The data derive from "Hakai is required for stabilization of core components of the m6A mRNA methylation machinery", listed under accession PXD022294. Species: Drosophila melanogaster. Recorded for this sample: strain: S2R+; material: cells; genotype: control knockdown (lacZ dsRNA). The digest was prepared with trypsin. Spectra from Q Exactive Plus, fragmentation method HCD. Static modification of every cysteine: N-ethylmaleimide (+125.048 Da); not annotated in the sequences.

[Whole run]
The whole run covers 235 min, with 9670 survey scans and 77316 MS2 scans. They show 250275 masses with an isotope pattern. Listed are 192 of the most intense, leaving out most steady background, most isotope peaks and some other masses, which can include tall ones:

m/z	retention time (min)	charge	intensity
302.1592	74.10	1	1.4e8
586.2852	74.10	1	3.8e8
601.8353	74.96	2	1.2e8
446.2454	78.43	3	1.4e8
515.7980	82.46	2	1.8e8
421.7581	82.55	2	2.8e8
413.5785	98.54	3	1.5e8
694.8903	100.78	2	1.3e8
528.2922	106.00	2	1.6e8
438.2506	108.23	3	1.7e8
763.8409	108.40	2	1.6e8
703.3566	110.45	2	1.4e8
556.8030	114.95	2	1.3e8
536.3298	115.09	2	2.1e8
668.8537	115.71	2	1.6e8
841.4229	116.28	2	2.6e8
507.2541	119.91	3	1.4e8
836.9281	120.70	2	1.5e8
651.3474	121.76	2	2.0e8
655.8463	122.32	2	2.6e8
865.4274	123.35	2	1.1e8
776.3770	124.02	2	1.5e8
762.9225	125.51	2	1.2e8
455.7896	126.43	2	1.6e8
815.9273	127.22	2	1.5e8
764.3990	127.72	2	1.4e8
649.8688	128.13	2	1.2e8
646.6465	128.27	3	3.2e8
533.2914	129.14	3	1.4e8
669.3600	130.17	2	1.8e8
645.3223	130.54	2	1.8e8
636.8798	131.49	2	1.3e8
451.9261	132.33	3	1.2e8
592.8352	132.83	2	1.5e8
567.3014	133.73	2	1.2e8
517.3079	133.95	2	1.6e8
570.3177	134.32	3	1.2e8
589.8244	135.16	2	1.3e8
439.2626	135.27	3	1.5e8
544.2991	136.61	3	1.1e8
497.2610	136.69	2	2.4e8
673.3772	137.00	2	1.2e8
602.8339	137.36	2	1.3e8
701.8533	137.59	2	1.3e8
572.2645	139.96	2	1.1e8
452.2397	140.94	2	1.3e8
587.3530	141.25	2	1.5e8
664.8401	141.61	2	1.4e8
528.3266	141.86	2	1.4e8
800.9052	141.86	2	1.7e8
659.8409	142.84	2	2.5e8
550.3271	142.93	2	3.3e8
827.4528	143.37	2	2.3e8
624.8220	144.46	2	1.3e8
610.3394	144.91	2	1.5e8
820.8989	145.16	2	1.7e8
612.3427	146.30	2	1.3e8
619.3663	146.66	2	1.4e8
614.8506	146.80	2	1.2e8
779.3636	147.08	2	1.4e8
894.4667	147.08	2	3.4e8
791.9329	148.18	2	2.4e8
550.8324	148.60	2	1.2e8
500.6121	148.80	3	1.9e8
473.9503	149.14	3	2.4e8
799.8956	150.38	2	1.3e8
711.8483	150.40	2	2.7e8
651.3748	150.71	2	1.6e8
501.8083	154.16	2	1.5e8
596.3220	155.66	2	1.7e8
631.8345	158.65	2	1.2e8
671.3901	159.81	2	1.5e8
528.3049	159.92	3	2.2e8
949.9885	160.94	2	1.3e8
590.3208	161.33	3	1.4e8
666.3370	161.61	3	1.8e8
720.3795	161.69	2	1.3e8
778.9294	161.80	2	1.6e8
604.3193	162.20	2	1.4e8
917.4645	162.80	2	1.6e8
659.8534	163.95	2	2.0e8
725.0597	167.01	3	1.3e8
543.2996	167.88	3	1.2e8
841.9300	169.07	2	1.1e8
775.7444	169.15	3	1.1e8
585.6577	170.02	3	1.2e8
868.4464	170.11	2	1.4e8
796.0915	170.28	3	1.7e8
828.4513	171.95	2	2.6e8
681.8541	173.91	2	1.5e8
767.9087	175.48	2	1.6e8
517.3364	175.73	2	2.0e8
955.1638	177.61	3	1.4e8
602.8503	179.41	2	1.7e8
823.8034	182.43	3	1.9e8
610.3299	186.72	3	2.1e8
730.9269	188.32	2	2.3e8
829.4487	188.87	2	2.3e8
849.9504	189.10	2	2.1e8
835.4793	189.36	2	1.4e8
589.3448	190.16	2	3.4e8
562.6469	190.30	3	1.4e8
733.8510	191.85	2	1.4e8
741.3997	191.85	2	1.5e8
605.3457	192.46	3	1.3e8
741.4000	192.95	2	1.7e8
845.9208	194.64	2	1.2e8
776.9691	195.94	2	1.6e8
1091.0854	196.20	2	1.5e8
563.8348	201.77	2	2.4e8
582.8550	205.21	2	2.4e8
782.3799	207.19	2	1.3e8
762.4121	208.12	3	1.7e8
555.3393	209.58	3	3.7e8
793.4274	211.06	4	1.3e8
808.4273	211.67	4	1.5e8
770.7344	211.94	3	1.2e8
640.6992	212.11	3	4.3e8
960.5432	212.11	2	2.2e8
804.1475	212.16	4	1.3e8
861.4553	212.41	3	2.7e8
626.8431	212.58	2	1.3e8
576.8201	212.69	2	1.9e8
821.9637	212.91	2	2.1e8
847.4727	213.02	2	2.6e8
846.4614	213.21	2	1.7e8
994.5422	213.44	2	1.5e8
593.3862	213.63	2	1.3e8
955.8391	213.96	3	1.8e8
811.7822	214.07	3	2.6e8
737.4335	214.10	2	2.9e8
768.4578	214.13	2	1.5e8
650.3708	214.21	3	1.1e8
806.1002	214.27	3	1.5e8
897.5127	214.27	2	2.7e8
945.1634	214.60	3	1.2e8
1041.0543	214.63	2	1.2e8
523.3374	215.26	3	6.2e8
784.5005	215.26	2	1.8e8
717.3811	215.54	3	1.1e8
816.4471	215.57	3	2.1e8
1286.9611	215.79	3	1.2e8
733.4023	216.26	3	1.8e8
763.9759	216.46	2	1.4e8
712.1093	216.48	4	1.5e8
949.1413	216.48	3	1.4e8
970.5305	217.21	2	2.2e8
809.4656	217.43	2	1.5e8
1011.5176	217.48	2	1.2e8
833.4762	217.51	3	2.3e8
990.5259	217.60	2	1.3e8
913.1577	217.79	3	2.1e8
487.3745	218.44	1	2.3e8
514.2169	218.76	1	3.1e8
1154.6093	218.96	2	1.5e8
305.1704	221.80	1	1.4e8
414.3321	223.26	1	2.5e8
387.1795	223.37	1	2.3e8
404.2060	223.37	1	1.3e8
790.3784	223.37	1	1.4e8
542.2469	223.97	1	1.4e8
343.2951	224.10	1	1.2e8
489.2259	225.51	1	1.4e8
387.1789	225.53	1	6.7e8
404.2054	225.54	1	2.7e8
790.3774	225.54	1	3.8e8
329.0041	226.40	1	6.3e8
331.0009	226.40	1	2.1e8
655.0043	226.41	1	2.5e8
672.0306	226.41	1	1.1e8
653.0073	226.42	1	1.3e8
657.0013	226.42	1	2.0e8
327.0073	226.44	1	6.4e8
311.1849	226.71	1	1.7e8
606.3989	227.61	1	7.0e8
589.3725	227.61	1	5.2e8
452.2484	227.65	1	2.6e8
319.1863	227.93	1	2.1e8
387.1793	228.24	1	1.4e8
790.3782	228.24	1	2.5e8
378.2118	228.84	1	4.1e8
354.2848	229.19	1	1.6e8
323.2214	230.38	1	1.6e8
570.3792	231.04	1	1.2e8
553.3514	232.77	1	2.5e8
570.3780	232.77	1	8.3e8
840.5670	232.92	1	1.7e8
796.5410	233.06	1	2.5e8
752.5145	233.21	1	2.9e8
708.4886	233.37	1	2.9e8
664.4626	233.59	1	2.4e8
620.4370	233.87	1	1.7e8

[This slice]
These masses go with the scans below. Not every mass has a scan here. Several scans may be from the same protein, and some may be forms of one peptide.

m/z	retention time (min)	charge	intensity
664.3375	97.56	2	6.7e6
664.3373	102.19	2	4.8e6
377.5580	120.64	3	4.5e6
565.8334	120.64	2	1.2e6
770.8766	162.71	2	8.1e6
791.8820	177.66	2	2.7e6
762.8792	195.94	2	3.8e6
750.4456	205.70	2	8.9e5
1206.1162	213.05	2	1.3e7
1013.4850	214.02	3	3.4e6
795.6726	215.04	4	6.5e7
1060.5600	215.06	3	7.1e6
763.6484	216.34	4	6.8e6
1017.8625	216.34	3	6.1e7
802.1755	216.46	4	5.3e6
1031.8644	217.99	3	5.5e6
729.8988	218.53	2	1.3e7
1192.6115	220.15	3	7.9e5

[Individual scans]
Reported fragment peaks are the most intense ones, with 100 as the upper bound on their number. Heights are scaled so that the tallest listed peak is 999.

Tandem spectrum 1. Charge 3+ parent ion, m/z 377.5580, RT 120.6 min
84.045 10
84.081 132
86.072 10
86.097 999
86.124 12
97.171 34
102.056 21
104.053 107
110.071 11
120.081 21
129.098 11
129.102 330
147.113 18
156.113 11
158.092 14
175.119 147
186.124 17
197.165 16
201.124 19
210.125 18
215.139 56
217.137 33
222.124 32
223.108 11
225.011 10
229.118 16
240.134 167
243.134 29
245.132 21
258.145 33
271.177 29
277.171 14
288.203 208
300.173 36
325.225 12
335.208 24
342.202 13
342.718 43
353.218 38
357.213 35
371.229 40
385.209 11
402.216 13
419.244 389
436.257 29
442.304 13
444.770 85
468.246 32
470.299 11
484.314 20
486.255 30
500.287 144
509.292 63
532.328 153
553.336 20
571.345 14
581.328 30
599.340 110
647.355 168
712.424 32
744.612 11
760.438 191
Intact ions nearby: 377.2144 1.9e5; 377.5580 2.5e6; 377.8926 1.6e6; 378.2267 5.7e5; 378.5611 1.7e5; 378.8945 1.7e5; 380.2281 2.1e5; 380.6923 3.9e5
Fragment ions: 175.12: y1 +R, 288.20: y2 +I, 419.24: y3 +M, 210.13: y3 2+, 532.33: y4 +I, 647.36: y5 +D, 760.44: y6 +L, 444.77: y7 2+ +K, 509.29: y8 2+ +E, 243.13: b2 +LE, 371.23: b3 +K, 484.31: b4 +L, 599.34: b5 +D, 300.17: b5 2+, 712.42: b6 +I, 158.09: y1-NH3, 271.18: y2-NH3, 402.22: y3-NH3, 436.26: y7-NH3 2+, 500.29: y8-H2O 2+, 353.22: b3-H2O, 581.33: b5-H2O, 215.14: a2, 571.35: a5, 201.12: internal LD-CO, 217.14: internal IM-CO, 229.12: internal LD, 240.13: internal EK-H2O, 245.13: internal IM, 258.15: internal EK, 342.20: internal LDI, 357.21: internal KLD, 470.30: internal KLDI, 486.26: internal EKLD, 84.05: Imm-E-H2O, 84.08: Imm-K-NH3, 86.10: Imm-L/I, 102.06: Imm-E, 104.05: Imm-M
Top hit: LEKLDIMIR, 0.99
Source protein: AP complex subunit beta (AP-1-2beta, Q24253)

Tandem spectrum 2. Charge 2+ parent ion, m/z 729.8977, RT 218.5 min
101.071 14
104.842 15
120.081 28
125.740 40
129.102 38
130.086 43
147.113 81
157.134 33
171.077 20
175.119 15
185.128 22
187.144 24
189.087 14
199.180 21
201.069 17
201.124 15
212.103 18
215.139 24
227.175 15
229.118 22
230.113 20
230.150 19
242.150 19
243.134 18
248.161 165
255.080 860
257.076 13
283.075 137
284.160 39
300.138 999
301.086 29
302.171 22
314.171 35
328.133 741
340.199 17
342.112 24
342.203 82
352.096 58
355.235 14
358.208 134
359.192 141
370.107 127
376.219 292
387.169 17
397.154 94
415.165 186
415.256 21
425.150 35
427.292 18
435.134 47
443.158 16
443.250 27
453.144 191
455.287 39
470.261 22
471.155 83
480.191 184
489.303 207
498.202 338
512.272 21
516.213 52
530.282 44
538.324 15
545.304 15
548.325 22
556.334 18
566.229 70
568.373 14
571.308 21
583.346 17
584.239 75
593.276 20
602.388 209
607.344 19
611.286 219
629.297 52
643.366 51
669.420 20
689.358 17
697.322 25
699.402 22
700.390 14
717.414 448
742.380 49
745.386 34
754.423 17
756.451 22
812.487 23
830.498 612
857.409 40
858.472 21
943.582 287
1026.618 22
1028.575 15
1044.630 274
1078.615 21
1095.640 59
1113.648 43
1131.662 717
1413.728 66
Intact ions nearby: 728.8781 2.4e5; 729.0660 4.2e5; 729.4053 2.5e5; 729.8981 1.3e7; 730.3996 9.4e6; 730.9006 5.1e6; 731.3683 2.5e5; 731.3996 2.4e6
Fragment ions: 147.11: y1 +K, 248.16: y2 +T, 376.22: y3 +Q, 489.30: y4 +I, 602.39: y5 +L, 717.41: y6 +D, 830.50: y7 +L, 943.58: y8 +L, 1044.63: y9 +T, 1131.66: y10 +S, 328.13: b2 +CV, 415.17: b3 +S, 516.21: b4 +T, 629.30: b5 +L, 742.38: b6 +L, 857.41: b7 +D, 129.10: y1-H2O, 130.09: y1-NH3, 230.15: y2-H2O, 358.21: y3-H2O, 359.19: y3-NH3, 699.40: y6-H2O, 700.39: y6-NH3, 812.49: y7-H2O, 1026.62: y9-H2O, 1113.65: y10-H2O, 397.15: b3-H2O, 498.20: b4-H2O, 611.29: b5-H2O, 201.07: a1, 300.14: a2, 387.17: a3, 171.08: internal ST-H2O, 187.14: internal TL-CO, 189.09: internal ST, 199.18: internal LL-CO, 201.12: internal LD-CO, 212.10: internal QT-H2O, 215.14: internal TL, 227.18: internal LL, 229.12: internal LD, 230.11: internal QT, 242.15: internal IQ, 284.16: internal STL-H2O, 302.17: internal STL, 342.20: internal LLD, 355.24: internal LIQ, 415.26: internal STLL, 443.25: internal TLLD, 455.29: internal LLDL, 470.26: internal DLIQ, 101.07: Imm-Q
Top hit: CVSTLLDLIQTK, 0.99
Source protein: AP complex subunit beta (AP-1-2beta, Q24253)

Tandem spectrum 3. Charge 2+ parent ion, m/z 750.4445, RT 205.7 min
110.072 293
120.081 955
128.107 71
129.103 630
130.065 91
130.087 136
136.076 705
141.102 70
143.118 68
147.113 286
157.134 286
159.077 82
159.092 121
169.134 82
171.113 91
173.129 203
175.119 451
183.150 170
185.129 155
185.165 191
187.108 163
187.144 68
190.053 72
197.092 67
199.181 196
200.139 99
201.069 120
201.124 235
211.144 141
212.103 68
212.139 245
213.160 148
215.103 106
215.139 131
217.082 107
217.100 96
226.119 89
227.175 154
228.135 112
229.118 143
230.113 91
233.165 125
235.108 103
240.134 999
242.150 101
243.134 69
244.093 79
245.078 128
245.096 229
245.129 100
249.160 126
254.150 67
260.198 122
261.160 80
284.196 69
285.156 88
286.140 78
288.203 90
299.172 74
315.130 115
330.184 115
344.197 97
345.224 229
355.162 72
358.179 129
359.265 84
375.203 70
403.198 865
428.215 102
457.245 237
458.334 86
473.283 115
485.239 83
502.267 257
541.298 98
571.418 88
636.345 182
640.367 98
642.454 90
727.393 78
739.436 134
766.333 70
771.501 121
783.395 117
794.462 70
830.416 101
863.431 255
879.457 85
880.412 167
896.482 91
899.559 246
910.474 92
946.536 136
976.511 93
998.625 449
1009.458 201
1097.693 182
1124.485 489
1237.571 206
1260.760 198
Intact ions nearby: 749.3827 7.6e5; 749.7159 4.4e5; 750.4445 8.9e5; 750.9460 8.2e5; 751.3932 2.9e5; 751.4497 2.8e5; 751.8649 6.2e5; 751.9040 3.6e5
Fragment ions: 147.11: y1 +K, 260.20: y2 +I, 359.27: y3 +V, 458.33: y4 +V, 571.42: y5 +I, 642.45: y6 +A, 771.50: y7 +E, 899.56: y8 +Q, 998.63: y9 +V, 1097.69: y10 +V, 1260.76: y11 +Y, 240.13: b2 +(+26)-VN, 403.20: b3 +Y, 502.27: b4 +V, 129.10: y1-H2O, 130.09: y1-NH3, 485.24: b4-NH3, 212.14: a2, 375.20: a3, 284.20: internal AIV, 428.22: internal VQEA, 136.08: Imm-Y
Top hit: (+26)-VNYVVQEAIVVIK, 0.85
Source protein: AP complex subunit beta (AP-1-2beta, Q24253)

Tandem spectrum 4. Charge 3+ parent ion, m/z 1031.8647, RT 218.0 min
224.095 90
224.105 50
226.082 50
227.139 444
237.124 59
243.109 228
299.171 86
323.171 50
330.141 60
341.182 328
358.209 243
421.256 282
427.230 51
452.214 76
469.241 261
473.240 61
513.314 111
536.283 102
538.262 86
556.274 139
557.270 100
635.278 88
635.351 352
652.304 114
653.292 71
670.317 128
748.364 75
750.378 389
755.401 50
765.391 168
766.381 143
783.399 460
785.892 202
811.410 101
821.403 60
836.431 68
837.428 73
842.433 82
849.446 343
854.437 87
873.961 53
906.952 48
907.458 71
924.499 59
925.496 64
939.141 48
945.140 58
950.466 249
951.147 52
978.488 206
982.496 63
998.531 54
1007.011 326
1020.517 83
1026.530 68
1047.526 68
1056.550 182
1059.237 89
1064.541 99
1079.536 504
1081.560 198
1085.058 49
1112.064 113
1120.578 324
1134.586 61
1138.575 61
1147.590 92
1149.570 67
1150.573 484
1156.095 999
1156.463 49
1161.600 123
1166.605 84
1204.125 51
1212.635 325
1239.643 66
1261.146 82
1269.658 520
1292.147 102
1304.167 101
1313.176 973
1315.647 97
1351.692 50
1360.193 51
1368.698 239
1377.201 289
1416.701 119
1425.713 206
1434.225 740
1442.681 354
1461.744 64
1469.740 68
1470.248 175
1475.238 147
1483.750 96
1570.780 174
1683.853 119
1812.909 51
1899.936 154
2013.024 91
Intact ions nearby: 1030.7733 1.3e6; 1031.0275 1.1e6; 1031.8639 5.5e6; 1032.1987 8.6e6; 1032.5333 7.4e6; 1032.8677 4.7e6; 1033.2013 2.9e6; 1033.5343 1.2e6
Fragment ions: none made
Top hit: none found

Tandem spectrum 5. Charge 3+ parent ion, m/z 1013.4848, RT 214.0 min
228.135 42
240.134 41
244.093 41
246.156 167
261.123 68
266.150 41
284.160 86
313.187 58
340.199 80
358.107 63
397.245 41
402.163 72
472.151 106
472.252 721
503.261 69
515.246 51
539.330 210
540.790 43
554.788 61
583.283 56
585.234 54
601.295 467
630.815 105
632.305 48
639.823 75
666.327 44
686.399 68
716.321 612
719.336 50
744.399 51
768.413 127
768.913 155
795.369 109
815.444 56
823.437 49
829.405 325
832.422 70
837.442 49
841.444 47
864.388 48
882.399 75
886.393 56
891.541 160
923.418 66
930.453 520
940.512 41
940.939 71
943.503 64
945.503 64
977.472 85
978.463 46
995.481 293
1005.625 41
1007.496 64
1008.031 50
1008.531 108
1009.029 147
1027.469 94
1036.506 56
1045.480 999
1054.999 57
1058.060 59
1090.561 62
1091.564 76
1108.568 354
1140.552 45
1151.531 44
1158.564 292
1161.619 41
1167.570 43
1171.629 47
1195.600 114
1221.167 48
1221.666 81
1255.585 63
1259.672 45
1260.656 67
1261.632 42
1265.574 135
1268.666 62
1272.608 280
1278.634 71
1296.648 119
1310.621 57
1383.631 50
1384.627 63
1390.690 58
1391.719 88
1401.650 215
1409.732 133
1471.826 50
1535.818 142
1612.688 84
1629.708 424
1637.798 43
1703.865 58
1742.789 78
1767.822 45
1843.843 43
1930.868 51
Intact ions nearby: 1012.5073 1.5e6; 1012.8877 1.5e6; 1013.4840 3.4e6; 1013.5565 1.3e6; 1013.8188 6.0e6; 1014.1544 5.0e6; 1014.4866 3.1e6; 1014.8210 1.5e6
Fragment ions: 246.16: y2 +AR, 472.25: y4 +PE, 601.30: y5 +E, 716.32: y6 +D, 829.41: y7 +L, 930.45: y8 +T, 1045.48: y9 +D, 1158.56: y10 +L, 1272.61: y11 +N, 1401.65: y12 +E, 1629.71: y13 +C, 1742.79: y14 +L, 1843.84: y15 +T, 1930.87: y16 +S, 261.12: b2 +YP, 503.26: b4 +NK, 666.33: b5 +Y, 795.37: b6 +E, 882.40: b7 +S, 995.48: b8 +I, 1108.57: b9 +I, 554.79: b9 2+, 1195.60: b10 +S, 1296.65: b11 +T, 1409.73: b12 +L, 1637.80: b13 +C, 940.94: b15 2+ +EN, 1055.00: b17 2+ +LD, 583.28: y5-H2O, 1027.47: y9-H2O, 1140.55: y10-H2O, 1255.59: y11-NH3, 1383.63: y12-H2O, 1384.63: y12-NH3, 1612.69: y13-NH3, 864.39: b7-H2O, 977.47: b8-H2O, 978.46: b8-NH3, 1090.56: b9-H2O, 1278.63: b11-H2O, 639.82: b11-H2O 2+, 1391.72: b12-H2O, 228.14: internal NL, 244.09: internal EN, 340.20: internal PNK, 358.11: internal CE, 472.15: internal CEN, 585.23: internal LCEN, 632.31: internal PNKYE, 719.34: internal PNKYES, 1091.56: b9-H2O M+1
Top hit: YPNKYESIISTLCENLDTLDEPEAR, 0.99
Source protein: AP complex subunit beta (AP-1-2beta, Q24253)

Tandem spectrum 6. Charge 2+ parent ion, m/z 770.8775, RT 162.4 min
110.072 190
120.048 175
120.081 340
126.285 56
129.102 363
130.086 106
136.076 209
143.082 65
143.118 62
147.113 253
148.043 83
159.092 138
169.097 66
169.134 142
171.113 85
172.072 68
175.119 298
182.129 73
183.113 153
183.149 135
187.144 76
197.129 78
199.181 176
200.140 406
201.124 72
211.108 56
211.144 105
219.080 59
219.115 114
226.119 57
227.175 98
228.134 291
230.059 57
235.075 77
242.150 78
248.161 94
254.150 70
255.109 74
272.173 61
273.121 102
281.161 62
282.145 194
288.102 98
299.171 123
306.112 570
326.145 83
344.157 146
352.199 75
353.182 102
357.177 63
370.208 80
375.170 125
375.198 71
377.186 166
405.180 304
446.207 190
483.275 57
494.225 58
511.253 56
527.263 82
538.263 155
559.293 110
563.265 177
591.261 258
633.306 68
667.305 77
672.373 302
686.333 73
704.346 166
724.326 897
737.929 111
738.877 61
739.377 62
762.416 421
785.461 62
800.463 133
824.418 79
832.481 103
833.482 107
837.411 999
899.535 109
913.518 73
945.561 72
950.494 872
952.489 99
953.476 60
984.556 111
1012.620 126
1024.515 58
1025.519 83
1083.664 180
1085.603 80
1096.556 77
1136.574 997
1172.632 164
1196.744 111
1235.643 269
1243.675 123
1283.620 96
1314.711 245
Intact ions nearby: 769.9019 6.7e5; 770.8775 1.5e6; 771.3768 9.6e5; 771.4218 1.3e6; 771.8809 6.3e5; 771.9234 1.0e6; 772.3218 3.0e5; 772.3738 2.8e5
Fragment ions: 175.12: y1 +R, 375.20: y3 +AE, 538.26: y4 +Y, 667.31: y5 +E, 724.33: y6 +G, 837.41: y7 +I, 950.49: y8 +I, 1136.57: y9 +W, 1235.64: y10 +V, 306.11: b3 +ASM(ox), 405.18: b4 +V, 591.26: b5 +W, 704.35: b6 +I, 288.10: b3-H2O, 527.26: b5-CH4SO, 686.33: b6-H2O, 377.19: a4, 563.27: a5, 738.88: prec-CH4SO 2+, 136.08: Imm-Y, 159.09: Imm-W, 739.38: prec-CH4SO 2+ M+1
Top hit: ASM(ox)VWIIGEYAER, 0.99
Source protein: AP complex subunit beta (AP-1-2beta, Q24253)
Likely also present: QVAASTAQLLIACK (2+), giving 147.11: y1, 228.13: b2, 299.17: b3, 370.21: b4, 375.17: y2, 446.21: y3, 559.29: y4, 672.37: y5, 785.46: y6, 913.52: y7, 984.56: y8, 1085.60: y9, 1172.63: y10, 1243.68: y11, 1314.71: y12

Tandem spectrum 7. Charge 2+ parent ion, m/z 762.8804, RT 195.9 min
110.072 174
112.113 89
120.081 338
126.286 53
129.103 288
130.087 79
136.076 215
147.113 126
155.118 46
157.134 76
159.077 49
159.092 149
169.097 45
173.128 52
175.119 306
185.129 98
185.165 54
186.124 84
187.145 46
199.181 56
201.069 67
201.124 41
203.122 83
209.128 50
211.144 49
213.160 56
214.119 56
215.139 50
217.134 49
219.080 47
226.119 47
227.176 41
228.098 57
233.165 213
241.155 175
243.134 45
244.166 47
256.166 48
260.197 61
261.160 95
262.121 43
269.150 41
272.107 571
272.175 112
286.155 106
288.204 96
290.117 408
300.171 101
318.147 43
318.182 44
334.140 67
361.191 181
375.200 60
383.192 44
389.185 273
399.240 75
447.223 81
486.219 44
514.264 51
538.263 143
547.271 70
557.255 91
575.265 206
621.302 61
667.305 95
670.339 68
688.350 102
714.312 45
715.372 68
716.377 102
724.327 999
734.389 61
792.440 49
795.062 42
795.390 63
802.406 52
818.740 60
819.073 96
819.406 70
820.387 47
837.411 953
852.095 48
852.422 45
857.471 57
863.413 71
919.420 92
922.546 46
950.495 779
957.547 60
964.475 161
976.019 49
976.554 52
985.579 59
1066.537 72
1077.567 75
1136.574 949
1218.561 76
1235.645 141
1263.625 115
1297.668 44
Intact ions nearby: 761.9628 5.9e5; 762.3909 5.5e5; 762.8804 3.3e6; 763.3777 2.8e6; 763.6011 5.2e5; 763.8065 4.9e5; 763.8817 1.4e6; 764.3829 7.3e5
Against scan 6, this peptide measures about 15.99 Da lighter. Recurring here: that scan's y3, y4, y5, y6, y7, y8, y9 and y10. Shifted by that mass: scan 6's b3 to 290.12, b4 to 389.19, b5 to 575.27, b6 to 688.35.
Fragment ions: 175.12: y1 +R, 375.20: y3 +AE, 538.26: y4 +Y, 667.31: y5 +E, 724.33: y6 +G, 837.41: y7 +I, 950.50: y8 +I, 1136.57: y9 +W, 1235.65: y10 +V, 159.08: b2 +AS, 290.12: b3 +M, 389.19: b4 +V, 575.27: b5 +W, 688.35: b6 +I, 819.41: y7-H2O, 820.39: y7-NH3, 272.11: b3-H2O, 557.26: b5-H2O, 670.34: b6-H2O, 262.12: a3, 361.19: a4, 547.27: a5, 199.18: internal II-CO, 201.07: internal SM-H2O, 219.08: internal SM, 227.18: internal II, 272.18: internal WI-CO, 286.16: internal VW, 300.17: internal WI, 318.15: internal SMV, 399.24: internal VWI, 136.08: Imm-Y, 159.09: Imm-W
Top hit: ASMVWIIGEYAER, 0.99
Source protein: AP complex subunit beta (AP-1-2beta, Q24253)

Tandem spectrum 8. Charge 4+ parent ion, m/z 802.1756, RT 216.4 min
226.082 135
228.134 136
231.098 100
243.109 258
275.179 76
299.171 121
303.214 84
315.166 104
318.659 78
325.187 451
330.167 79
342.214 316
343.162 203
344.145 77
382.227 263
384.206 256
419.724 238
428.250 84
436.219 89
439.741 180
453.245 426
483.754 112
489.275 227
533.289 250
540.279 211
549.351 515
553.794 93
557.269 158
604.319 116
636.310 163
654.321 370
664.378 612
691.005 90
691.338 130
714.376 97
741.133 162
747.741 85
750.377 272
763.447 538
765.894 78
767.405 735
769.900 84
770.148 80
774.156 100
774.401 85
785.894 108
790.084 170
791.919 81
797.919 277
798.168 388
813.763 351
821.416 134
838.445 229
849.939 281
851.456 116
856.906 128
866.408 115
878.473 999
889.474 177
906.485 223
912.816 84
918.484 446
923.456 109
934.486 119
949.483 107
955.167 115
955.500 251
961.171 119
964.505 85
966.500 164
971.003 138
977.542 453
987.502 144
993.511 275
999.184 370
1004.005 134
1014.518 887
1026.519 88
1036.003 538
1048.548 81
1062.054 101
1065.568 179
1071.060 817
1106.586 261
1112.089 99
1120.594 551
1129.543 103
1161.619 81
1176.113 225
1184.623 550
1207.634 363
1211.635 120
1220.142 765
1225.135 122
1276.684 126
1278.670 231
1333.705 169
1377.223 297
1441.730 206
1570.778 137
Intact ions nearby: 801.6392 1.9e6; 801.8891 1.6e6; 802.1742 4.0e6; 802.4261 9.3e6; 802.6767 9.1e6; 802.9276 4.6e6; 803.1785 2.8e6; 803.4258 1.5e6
Fragment ions: none made
Top hit: unidentified

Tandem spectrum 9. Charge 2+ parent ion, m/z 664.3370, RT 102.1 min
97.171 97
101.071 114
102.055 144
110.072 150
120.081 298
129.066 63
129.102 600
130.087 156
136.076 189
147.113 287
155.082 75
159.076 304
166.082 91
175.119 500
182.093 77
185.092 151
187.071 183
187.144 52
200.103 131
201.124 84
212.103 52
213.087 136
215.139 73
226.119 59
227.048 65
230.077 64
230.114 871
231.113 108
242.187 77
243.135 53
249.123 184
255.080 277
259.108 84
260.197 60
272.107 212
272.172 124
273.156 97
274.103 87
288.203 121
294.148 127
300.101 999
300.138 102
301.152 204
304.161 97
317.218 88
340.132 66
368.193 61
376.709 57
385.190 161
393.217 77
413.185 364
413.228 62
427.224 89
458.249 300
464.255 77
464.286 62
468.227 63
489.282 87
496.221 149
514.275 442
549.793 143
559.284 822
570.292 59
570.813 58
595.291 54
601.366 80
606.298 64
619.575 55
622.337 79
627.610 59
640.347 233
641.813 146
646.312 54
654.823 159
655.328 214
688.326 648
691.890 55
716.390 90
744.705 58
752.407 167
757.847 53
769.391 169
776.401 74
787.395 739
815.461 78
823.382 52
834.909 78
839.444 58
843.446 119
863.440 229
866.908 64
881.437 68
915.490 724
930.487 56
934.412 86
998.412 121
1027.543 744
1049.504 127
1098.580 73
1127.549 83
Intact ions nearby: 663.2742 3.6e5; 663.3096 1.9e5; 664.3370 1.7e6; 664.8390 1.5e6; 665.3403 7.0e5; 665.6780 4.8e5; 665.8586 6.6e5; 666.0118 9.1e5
Fragment ions: 175.12: y1 +R, 304.16: y2 +E, 559.28: y5 +PSA, 688.33: y6 +E, 787.40: y7 +V, 915.49: y8 +K, 458.25: y8 2+, 300.10: b2 +CA, 413.19: b3 +I, 640.35: b5 +KV, 769.39: b6 +E, 622.34: b5-H2O, 272.11: a2, 385.19: a3, 655.33: prec-H2O 2+, 102.06: Imm-E
Top hit: CAIKVEPSAER, 0.99
Source protein: AP complex subunit beta (AP-1-2beta, Q24253)
Likely also present: EFGESLGGNYPR (2+), giving 272.17: y2, 606.30: y5, 776.40: y7, 863.44: y8, 1049.50: y10

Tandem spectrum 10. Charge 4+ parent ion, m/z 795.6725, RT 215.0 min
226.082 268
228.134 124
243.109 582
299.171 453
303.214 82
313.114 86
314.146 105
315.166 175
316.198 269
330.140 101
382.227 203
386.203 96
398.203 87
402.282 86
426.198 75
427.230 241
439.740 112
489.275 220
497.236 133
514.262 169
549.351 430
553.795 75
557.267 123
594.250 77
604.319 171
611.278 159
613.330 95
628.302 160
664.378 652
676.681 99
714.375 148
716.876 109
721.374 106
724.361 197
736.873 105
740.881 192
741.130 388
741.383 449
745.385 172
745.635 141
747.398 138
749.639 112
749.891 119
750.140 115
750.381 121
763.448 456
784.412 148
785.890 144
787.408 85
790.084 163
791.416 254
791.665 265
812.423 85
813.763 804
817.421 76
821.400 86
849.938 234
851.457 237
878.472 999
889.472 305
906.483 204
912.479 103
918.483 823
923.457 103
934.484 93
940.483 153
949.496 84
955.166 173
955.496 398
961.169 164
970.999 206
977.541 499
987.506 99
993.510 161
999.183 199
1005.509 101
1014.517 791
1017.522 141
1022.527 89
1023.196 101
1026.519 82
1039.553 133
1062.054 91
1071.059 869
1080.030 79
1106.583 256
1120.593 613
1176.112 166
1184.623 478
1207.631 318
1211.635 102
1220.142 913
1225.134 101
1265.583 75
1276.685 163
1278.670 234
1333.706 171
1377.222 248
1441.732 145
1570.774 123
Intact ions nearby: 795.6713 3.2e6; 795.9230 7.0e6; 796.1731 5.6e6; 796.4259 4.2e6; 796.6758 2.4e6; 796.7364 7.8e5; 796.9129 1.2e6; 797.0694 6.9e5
Fragment ions: 303.21: y2 +RK, 402.28: y3 +V, 549.35: y4 +F, 664.38: y5 +D, 763.45: y6 +V, 382.23: y6 2+, 878.47: y7 +D, 439.74: y7 2+, 977.54: y8 +V, 489.28: y8 2+, 1106.58: y9 +E, 553.80: y9 2+, 1207.63: y10 +T, 604.32: y10 2+, 1278.67: y11 +A, 1441.73: y12 +Y, 721.37: y12 2+, 1570.77: y13 +E, 785.89: y13 2+, 849.94: y14 2+ +K, 906.48: y15 2+ +L, 971.00: y16 2+ +E, 1014.52: y17 2+ +S, 676.68: y17 3+, 1071.06: y18 2+ +L, 714.38: y18 3+, 1120.59: y19 2+ +V, 747.40: y19 3+, 1184.62: y20 2+ +Q, 790.08: y20 3+, 1220.14: y21 2+ +A, 813.76: y21 3+, 1276.69: y22 2+ +I, 851.46: y22 3+, 1333.71: y23 2+ +N, 889.47: y23 3+, 1377.22: y24 2+ +S, 918.48: y24 3+, 961.17: y25 3+ +Q, 999.18: y26 3+ +N, 749.64: y26 4+, 299.17: b3 +LAN, 427.23: b4 +Q, 514.26: b5 +S, 628.30: b6 +N, 741.38: b7 +I, 812.42: b8 +A, 940.48: b9 +Q, 1039.55: b10 +V, 1005.51: y17-H2O 2+, 1062.05: y18-H2O 2+, 1176.11: y20-NH3 2+, 1211.64: y21-NH3 2+, 497.24: b5-NH3, 611.28: b6-NH3, 724.36: b7-NH3, 923.46: b9-NH3, 1022.53: b10-NH3, 791.42: prec-NH3 4+, 228.13: internal NI, 243.11: internal NQ, 314.15: internal ANQ, 315.17: internal SNI, 330.14: internal NQS, 386.20: internal SNIA, 749.89: y26 4+ M+1, 750.14: y26 4+ M+2, 791.67: prec-NH3 4+ M+1
Top hit: LANQSNIAQVLSELKEYATEVDVDFVRK, 0.99
Source protein: AP complex subunit beta (AP-1-2beta, Q24253)

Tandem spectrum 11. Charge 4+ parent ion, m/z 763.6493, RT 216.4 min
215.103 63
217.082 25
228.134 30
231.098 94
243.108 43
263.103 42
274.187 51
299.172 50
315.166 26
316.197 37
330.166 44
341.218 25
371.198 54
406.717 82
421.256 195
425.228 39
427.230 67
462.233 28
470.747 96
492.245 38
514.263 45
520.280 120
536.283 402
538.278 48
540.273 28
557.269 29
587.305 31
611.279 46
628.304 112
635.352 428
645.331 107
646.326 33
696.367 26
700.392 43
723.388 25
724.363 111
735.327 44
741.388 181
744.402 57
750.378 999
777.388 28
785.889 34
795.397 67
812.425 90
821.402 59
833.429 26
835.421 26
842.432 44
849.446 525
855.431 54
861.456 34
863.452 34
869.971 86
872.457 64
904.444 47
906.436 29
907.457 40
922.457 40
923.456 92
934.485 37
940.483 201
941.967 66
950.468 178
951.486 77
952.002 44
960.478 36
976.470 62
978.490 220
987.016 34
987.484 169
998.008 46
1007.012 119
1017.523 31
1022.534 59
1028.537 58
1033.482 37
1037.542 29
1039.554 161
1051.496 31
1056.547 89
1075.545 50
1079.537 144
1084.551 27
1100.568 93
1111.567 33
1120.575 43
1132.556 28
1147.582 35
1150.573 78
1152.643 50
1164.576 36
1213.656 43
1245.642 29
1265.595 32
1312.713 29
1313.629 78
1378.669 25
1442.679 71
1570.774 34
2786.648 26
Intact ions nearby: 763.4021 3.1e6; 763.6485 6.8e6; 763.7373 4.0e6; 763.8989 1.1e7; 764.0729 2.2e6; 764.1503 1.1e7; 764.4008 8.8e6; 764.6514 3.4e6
Relative to scan 10, this peptide measures about 128.09 Da lighter. The peaks in common include that scan's b3, b4, b5, b6, b7, b8, b9 and b10. Moved by the same mass: that scan's y3 to 274.19 (y2 here), y4 to 421.26 (y3 here), y5 to 536.28 (y4 here), y6 to 635.35 (y5 here), y7 to 750.38 (y6 here).
Fragment ions: 274.19: y2 +VR, 421.26: y3 +F, 536.28: y4 +D, 635.35: y5 +V, 750.38: y6 +D, 849.45: y7 +V, 425.23: y7 2+, 978.49: y8 +E, 1079.54: y9 +T, 540.27: y9 2+, 1150.57: y10 +A, 1313.63: y11 +Y, 1442.68: y12 +E, 1570.77: y13 +K, 785.89: y13 2+, 842.43: y14 2+ +L, 950.47: y16 2+ +SE, 1007.01: y17 2+ +L, 1056.55: y18 2+ +V, 1120.58: y19 2+ +Q, 299.17: b3 +LAN, 427.23: b4 +Q, 514.26: b5 +S, 628.30: b6 +N, 741.39: b7 +I, 812.43: b8 +A, 940.48: b9 +Q, 1039.55: b10 +V, 1152.64: b11 +L, 869.97: b16 2+, 987.02: b18 2+ +YA, 1037.54: b19 2+ +T, 960.48: y8-H2O, 1132.56: y10-H2O, 833.43: y14-H2O 2+, 998.01: y17-H2O 2+, 1111.57: y19-H2O 2+, 1147.58: y20-NH3 2+, 611.28: b6-NH3, 724.36: b7-NH3, 795.40: b8-NH3, 923.46: b9-NH3, 1022.53: b10-NH3, 861.46: b16-NH3 2+, 1028.54: b19-H2O 2+, 215.10: internal VD, 217.08: internal SE, 228.13: internal NI, 231.10: internal TE, 243.11: internal NQ, 315.17: internal SNI, 330.17: internal LSE, 341.22: internal QVL, 492.25: internal KEYA
Top hit: LANQSNIAQVLSELKEYATEVDVDFVR, 0.99
Source protein: AP complex subunit beta (AP-1-2beta, Q24253)
Likely also present: FDVNTSAIQVLIDQVNNLER (3+), giving 263.10: b2, 645.33: y5, 735.33: b7, 744.40: y6, 872.46: y7, 976.47: b9, 987.48: y8, 1075.55: b10, 1100.57: y9, 1213.66: y10, 1312.71: y11

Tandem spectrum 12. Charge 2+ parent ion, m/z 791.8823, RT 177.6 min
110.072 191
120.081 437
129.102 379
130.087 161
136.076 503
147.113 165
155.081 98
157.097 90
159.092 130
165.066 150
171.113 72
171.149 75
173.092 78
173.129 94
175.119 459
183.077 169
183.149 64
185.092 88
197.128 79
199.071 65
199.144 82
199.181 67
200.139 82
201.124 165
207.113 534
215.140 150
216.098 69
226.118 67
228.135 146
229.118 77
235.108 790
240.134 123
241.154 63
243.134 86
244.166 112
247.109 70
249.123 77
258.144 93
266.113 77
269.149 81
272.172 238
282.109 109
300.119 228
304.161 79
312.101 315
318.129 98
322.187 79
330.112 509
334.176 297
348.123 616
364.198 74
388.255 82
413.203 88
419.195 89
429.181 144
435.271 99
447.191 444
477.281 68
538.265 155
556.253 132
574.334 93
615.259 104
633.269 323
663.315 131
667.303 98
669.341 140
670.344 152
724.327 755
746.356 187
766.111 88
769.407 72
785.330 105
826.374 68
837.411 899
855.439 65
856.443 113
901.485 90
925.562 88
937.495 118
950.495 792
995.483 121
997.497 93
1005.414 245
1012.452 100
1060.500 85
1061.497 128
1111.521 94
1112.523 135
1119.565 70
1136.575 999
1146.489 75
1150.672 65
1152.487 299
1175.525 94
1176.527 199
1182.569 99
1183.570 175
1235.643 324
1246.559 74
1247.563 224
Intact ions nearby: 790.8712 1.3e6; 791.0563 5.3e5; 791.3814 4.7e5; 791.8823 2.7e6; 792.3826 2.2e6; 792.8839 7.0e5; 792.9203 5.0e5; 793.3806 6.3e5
Against scan 6, the neutral mass is about 42.01 Da heavier. Recurring here: that scan's y1, y4, y5, y6, y7, y8, y9 and y10. Moved by the same mass: scan 6's b3 to 348.12, b4 to 447.19, b5 to 633.27, b6 to 746.36.
Fragment ions: 175.12: y1 +R, 304.16: y2 +E, 538.27: y4 +YA, 667.30: y5 +E, 724.33: y6 +G, 837.41: y7 +I, 950.50: y8 +I, 1136.58: y9 +W, 1235.64: y10 +V, 348.12: b3 +(ac)-ASM(ox), 447.19: b4 +V, 633.27: b5 +W, 746.36: b6 +I, 183.08: b2-H2O, 330.11: b3-H2O, 429.18: b4-H2O, 615.26: b5-H2O, 173.09: a2, 419.20: a4, 171.11: internal IG, 207.11: internal YA-CO, 235.11: internal YA, 247.11: internal M(ox)V, 136.08: Imm-Y, 159.09: Imm-W
Top hit: (ac)-ASM(ox)VWIIGEYAER, 0.85
Source protein: AP complex subunit beta (AP-1-2beta, Q24253)

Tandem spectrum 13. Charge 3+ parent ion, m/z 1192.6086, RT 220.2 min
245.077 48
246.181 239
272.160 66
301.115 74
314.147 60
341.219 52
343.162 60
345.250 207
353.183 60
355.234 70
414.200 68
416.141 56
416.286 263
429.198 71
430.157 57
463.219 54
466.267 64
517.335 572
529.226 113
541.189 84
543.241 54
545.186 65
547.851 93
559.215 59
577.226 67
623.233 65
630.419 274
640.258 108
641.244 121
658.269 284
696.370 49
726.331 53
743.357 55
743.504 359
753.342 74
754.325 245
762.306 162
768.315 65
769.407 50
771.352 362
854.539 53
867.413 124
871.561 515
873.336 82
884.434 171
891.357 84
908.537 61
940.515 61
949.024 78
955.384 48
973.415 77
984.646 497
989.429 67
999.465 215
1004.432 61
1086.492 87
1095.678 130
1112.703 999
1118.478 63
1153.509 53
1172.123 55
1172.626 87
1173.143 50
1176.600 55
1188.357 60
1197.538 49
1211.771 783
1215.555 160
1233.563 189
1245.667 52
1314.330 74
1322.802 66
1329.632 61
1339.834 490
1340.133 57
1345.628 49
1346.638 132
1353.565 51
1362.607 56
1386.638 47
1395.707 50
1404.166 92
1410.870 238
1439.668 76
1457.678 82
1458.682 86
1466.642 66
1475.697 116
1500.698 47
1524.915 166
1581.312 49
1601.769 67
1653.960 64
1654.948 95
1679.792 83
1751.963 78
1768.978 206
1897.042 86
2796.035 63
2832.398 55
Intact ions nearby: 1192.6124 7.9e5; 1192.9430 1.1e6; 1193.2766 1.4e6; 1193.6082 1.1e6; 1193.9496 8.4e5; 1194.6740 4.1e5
Fragment ions: 246.18: y2 +VK, 345.25: y3 +V, 416.29: y4 +A, 517.34: y5 +T, 630.42: y6 +L, 743.50: y7 +L, 871.56: y8 +Q, 984.65: y9 +L, 1112.70: y10 +Q, 1211.77: y11 +V, 1339.83: y12 +Q, 1410.87: y13 +A, 1524.92: y14 +N, 1653.96: y15 +E, 1768.98: y16 +D, 1897.04: y17 +Q, 949.02: y17 2+, 1172.12: y21 2+, 1245.67: y22 2+ +F, 343.16: b3 +IDN, 414.20: b4 +A, 529.23: b5 +D, 658.27: b6 +E, 771.35: b7 +L, 884.43: b8 +L, 999.47: b9 +D, 1086.49: b10 +S, 1233.56: b11 +F, 1346.64: b12 +L, 1475.70: b13 +E, 1679.79: b15 +GF, 854.54: y8-NH3, 1095.68: y10-NH3, 547.85: y10-H2O 2+, 1322.80: y12-NH3, 1751.96: y16-NH3, 940.52: y17-NH3 2+, 640.26: b6-H2O, 641.24: b6-NH3, 753.34: b7-H2O, 754.33: b7-NH3, 867.41: b8-NH3, 1215.56: b11-H2O, 1329.63: b12-NH3, 1457.68: b13-H2O, 743.36: a7, 245.08: internal DE, 272.16: internal TAV, 301.12: internal DNA, 314.15: internal NAQ, 341.22: internal VQL, 355.23: internal LQL, 416.14: internal DNAD, 429.20: internal ADEL, 430.16: internal NADE, 463.22: internal LDSF, 1172.63: y21 2+ M+1, 1458.68: b13-H2O M+1
Top hit: IDNADELLDSFLEGFQDENAQVQLQLLTAVVK, 0.99
Source protein: AP complex subunit beta (AP-1-2beta, Q24253)

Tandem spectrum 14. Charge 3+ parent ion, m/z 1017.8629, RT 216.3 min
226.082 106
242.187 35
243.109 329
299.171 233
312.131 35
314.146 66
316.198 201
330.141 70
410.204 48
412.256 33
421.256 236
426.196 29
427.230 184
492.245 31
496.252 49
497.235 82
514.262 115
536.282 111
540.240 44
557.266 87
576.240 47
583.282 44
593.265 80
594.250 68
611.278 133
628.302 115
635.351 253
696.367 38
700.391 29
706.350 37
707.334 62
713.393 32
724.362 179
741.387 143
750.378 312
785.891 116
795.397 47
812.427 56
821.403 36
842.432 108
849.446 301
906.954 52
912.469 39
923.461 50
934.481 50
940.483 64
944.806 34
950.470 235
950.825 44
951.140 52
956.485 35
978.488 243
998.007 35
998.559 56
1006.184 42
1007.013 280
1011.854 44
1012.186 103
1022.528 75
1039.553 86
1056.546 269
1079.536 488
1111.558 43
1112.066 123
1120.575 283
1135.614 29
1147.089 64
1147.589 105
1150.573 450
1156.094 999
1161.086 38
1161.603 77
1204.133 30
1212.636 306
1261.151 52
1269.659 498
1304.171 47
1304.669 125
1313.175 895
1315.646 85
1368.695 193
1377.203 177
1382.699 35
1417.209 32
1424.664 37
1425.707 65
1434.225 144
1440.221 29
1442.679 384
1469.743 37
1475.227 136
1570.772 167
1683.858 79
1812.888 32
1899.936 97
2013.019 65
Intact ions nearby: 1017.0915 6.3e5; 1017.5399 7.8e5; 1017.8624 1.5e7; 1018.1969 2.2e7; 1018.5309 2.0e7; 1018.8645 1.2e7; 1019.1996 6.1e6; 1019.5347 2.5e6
Same neutral mass as scan 11, in a different charge state and at about the same time. The peaks in common include scan 11's y12, y13, y13 2+, y14 2+, y16 2+, y17 2+, y18 2+ and y19 2+.
Fragment ions: 421.26: y3 +FVR, 536.28: y4 +D, 635.35: y5 +V, 750.38: y6 +D, 849.45: y7 +V, 978.49: y8 +E, 1079.54: y9 +T, 1150.57: y10 +A, 1442.68: y12 +EY, 1570.77: y13 +K, 785.89: y13 2+, 1683.86: y14 +L, 842.43: y14 2+, 1812.89: y15 +E, 906.95: y15 2+, 1899.94: y16 +S, 950.47: y16 2+, 2013.02: y17 +L, 1007.01: y17 2+, 1056.55: y18 2+ +V, 1120.58: y19 2+ +Q, 1156.09: y20 2+ +A, 1212.64: y21 2+ +I, 1269.66: y22 2+ +N, 1313.18: y23 2+ +S, 1377.20: y24 2+ +Q, 1434.23: y25 2+ +N, 956.49: y25 3+, 1469.74: y26 2+ +A, 299.17: b3 +LAN, 427.23: b4 +Q, 514.26: b5 +S, 628.30: b6 +N, 741.39: b7 +I, 812.43: b8 +A, 940.48: b9 +Q, 1039.55: b10 +V, 1424.66: y12-H2O, 998.01: y17-H2O 2+, 1112.07: y19-NH3 2+, 1147.09: y20-H2O 2+, 1147.59: y20-NH3 2+, 1204.13: y21-NH3 2+, 1261.15: y22-NH3 2+, 1304.17: y23-H2O 2+, 1304.67: y23-NH3 2+, 1425.71: y25-NH3 2+, 410.20: b4-NH3, 496.25: b5-H2O, 497.24: b5-NH3, 611.28: b6-NH3, 724.36: b7-NH3, 795.40: b8-NH3, 923.46: b9-NH3, 1022.53: b10-NH3, 1135.61: b11-NH3, 713.39: a7, 1011.85: prec-H2O 3+, 1012.19: prec-NH3 3+, 242.19: internal LK, 243.11: internal NQ, 312.13: internal NQS-H2O, 314.15: internal ANQ, 330.14: internal NQS, 412.26: internal IAQV, 492.25: internal KEYA
Top hit: LANQSNIAQVLSELKEYATEVDVDFVR, 0.99
Source protein: AP complex subunit beta (AP-1-2beta, Q24253)

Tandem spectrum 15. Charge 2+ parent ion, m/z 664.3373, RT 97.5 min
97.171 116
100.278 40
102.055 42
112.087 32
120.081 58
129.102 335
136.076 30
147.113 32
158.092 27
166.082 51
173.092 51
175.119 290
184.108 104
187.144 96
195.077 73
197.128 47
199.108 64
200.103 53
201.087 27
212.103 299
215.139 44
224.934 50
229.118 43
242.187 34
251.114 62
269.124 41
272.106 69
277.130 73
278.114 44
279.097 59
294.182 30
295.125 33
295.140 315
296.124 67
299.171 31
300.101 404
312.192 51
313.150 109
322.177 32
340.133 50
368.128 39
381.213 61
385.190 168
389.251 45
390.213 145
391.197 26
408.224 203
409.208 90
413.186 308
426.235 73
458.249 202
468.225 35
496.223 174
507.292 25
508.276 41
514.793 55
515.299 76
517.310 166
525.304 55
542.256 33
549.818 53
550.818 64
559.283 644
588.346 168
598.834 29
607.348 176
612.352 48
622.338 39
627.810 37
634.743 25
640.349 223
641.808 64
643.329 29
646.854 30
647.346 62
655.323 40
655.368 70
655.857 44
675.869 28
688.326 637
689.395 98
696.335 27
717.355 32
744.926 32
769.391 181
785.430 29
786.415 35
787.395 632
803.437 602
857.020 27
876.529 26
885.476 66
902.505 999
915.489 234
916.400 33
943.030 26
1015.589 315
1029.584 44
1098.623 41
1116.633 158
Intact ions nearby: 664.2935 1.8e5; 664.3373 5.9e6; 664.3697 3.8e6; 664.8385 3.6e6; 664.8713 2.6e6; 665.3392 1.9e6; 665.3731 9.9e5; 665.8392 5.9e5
The same precursor as scan 9, but 5 min earlier. Shared peaks include that scan's b5, b6, y1, y5, y6, y7, y8 and y8 2+.
Fragment ions: 175.12: y1 +R, 559.28: y5, 688.33: y6 +E, 787.40: y7 +V, 915.49: y8 +K, 458.25: y8 2+, 514.79: y9 2+ +I, 300.10: b2 +CA, 413.19: b3 +I, 640.35: b5 +KV, 769.39: b6 +E, 158.09: y1-NH3, 542.26: y5-NH3, 622.34: b5-H2O, 272.11: a2, 385.19: a3, 612.35: a5, 102.06: Imm-E, 112.09: Imm-R-NH3
Top hit: CAIKVEPSAER, 0.99
Source protein: AP complex subunit beta (AP-1-2beta, Q24253)
Likely also present: NPTIVNTAGATIR (2+), giving 212.10: b2, 313.15: b3, 389.25: y3, 426.24: b4, 517.31: y5, 525.30: b5, 588.35: y6, 689.40: y7, 803.44: y8, 902.51: y9, 1015.59: y10, 1116.63: y11

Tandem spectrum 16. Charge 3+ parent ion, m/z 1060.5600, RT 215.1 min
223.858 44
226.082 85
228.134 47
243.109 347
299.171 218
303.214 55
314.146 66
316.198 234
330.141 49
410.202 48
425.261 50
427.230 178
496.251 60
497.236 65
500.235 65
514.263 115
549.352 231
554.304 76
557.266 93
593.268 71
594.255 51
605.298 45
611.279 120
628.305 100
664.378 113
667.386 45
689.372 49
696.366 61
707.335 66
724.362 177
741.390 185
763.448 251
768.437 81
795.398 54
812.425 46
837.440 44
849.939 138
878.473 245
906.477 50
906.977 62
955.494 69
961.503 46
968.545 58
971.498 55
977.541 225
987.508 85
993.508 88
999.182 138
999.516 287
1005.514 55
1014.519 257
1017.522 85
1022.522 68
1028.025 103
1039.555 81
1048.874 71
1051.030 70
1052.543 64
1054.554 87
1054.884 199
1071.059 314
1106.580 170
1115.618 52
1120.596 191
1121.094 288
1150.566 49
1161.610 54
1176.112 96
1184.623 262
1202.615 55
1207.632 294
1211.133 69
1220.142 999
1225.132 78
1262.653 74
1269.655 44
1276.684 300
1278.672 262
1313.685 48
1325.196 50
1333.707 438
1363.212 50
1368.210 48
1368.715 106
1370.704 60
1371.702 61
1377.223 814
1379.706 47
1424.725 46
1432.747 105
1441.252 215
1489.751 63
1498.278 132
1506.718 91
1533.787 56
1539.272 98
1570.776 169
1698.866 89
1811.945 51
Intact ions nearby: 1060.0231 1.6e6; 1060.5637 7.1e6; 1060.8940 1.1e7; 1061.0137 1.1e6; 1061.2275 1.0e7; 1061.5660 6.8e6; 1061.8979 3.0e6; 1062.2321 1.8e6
Same neutral mass as scan 10, at another charge and at about the same time. Shared peaks include scan 10's y18 2+, y19 2+, y20 2+, y21 2+, y22 2+, y23 2+, y24 2+ and y26 3+.
Fragment ions: 303.21: y2 +RK, 549.35: y4 +FV, 664.38: y5 +D, 763.45: y6 +V, 878.47: y7 +D, 977.54: y8 +V, 1106.58: y9 +E, 1207.63: y10 +T, 1278.67: y11 +A, 1570.78: y13 +EY, 1698.87: y14 +K, 849.94: y14 2+, 1811.95: y15 +L, 906.48: y15 2+, 1014.52: y17 2+ +SE, 1071.06: y18 2+ +L, 1120.60: y19 2+ +V, 1184.62: y20 2+ +Q, 1220.14: y21 2+ +A, 1276.68: y22 2+ +I, 1333.71: y23 2+ +N, 1377.22: y24 2+ +S, 1441.25: y25 2+ +Q, 1498.28: y26 2+ +N, 999.18: y26 3+, 1533.79: y27 2+ +A, 299.17: b3 +LAN, 427.23: b4 +Q, 514.26: b5 +S, 628.31: b6 +N, 741.39: b7 +I, 812.43: b8 +A, 1039.56: b10 +QV, 1368.72: b13 +LSE, 1005.51: y17-H2O 2+, 1176.11: y20-NH3 2+, 1211.13: y21-H2O 2+, 1325.20: y23-NH3 2+, 1368.21: y24-H2O 2+, 1432.75: y25-NH3 2+, 1489.75: y26-NH3 2+, 410.20: b4-NH3, 496.25: b5-H2O, 497.24: b5-NH3, 611.28: b6-NH3, 724.36: b7-NH3, 795.40: b8-NH3, 1022.52: b10-NH3, 1054.55: prec-H2O 3+, 1054.88: prec-NH3 3+, 228.13: internal NI, 243.11: internal NQ, 314.15: internal ANQ, 330.14: internal NQS, 906.98: y15 2+ M+1, 999.52: y26 3+ M+1, 1121.09: y19 2+ M+1
Top hit: LANQSNIAQVLSELKEYATEVDVDFVRK, 0.99
Source protein: AP complex subunit beta (AP-1-2beta, Q24253)
Likely also present: GALEEIEDM(ox)FSITLEHLR (2+), giving 425.26: y3, 500.24: b5, 554.30: y4, 667.39: y5, 768.44: y6, 1115.62: y9, 1262.65: y10, 1506.72: y12

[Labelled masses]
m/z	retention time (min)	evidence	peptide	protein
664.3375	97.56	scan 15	CAIKVEPSAER	AP-1-2beta
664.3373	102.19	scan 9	CAIKVEPSAER	AP-1-2beta
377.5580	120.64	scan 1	LEKLDIMIR	AP-1-2beta
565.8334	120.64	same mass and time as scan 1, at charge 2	LEKLDIMIR	AP-1-2beta
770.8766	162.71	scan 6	ASM(ox)VWIIGEYAER	AP-1-2beta
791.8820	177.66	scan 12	(ac)-ASM(ox)VWIIGEYAER	AP-1-2beta
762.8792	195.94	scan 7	ASMVWIIGEYAER	AP-1-2beta
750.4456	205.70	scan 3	(+26)-VNYVVQEAIVVIK	AP-1-2beta
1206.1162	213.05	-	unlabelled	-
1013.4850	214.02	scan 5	YPNKYESIISTLCENLDTLDEPEAR	AP-1-2beta
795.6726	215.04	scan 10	LANQSNIAQVLSELKEYATEVDVDFVRK	AP-1-2beta
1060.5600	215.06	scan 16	LANQSNIAQVLSELKEYATEVDVDFVRK	AP-1-2beta
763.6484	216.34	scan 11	LANQSNIAQVLSELKEYATEVDVDFVR	AP-1-2beta
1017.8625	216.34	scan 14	LANQSNIAQVLSELKEYATEVDVDFVR	AP-1-2beta
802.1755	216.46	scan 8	unlabelled	-
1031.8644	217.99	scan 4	unlabelled	-
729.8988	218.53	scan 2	CVSTLLDLIQTK	AP-1-2beta
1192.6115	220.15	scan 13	IDNADELLDSFLEGFQDENAQVQLQLLTAVVK	AP-1-2beta

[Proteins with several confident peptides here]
- Scans 1, 2, 3, 5, 6, 7, 9, 10, 11, 12, 13, 14, 15 and 16: 9 peptides of AP complex subunit beta (AP-1-2beta, Q24253). These scans cover residues 337-373, 381-416 and 422-491 of its 921 residues.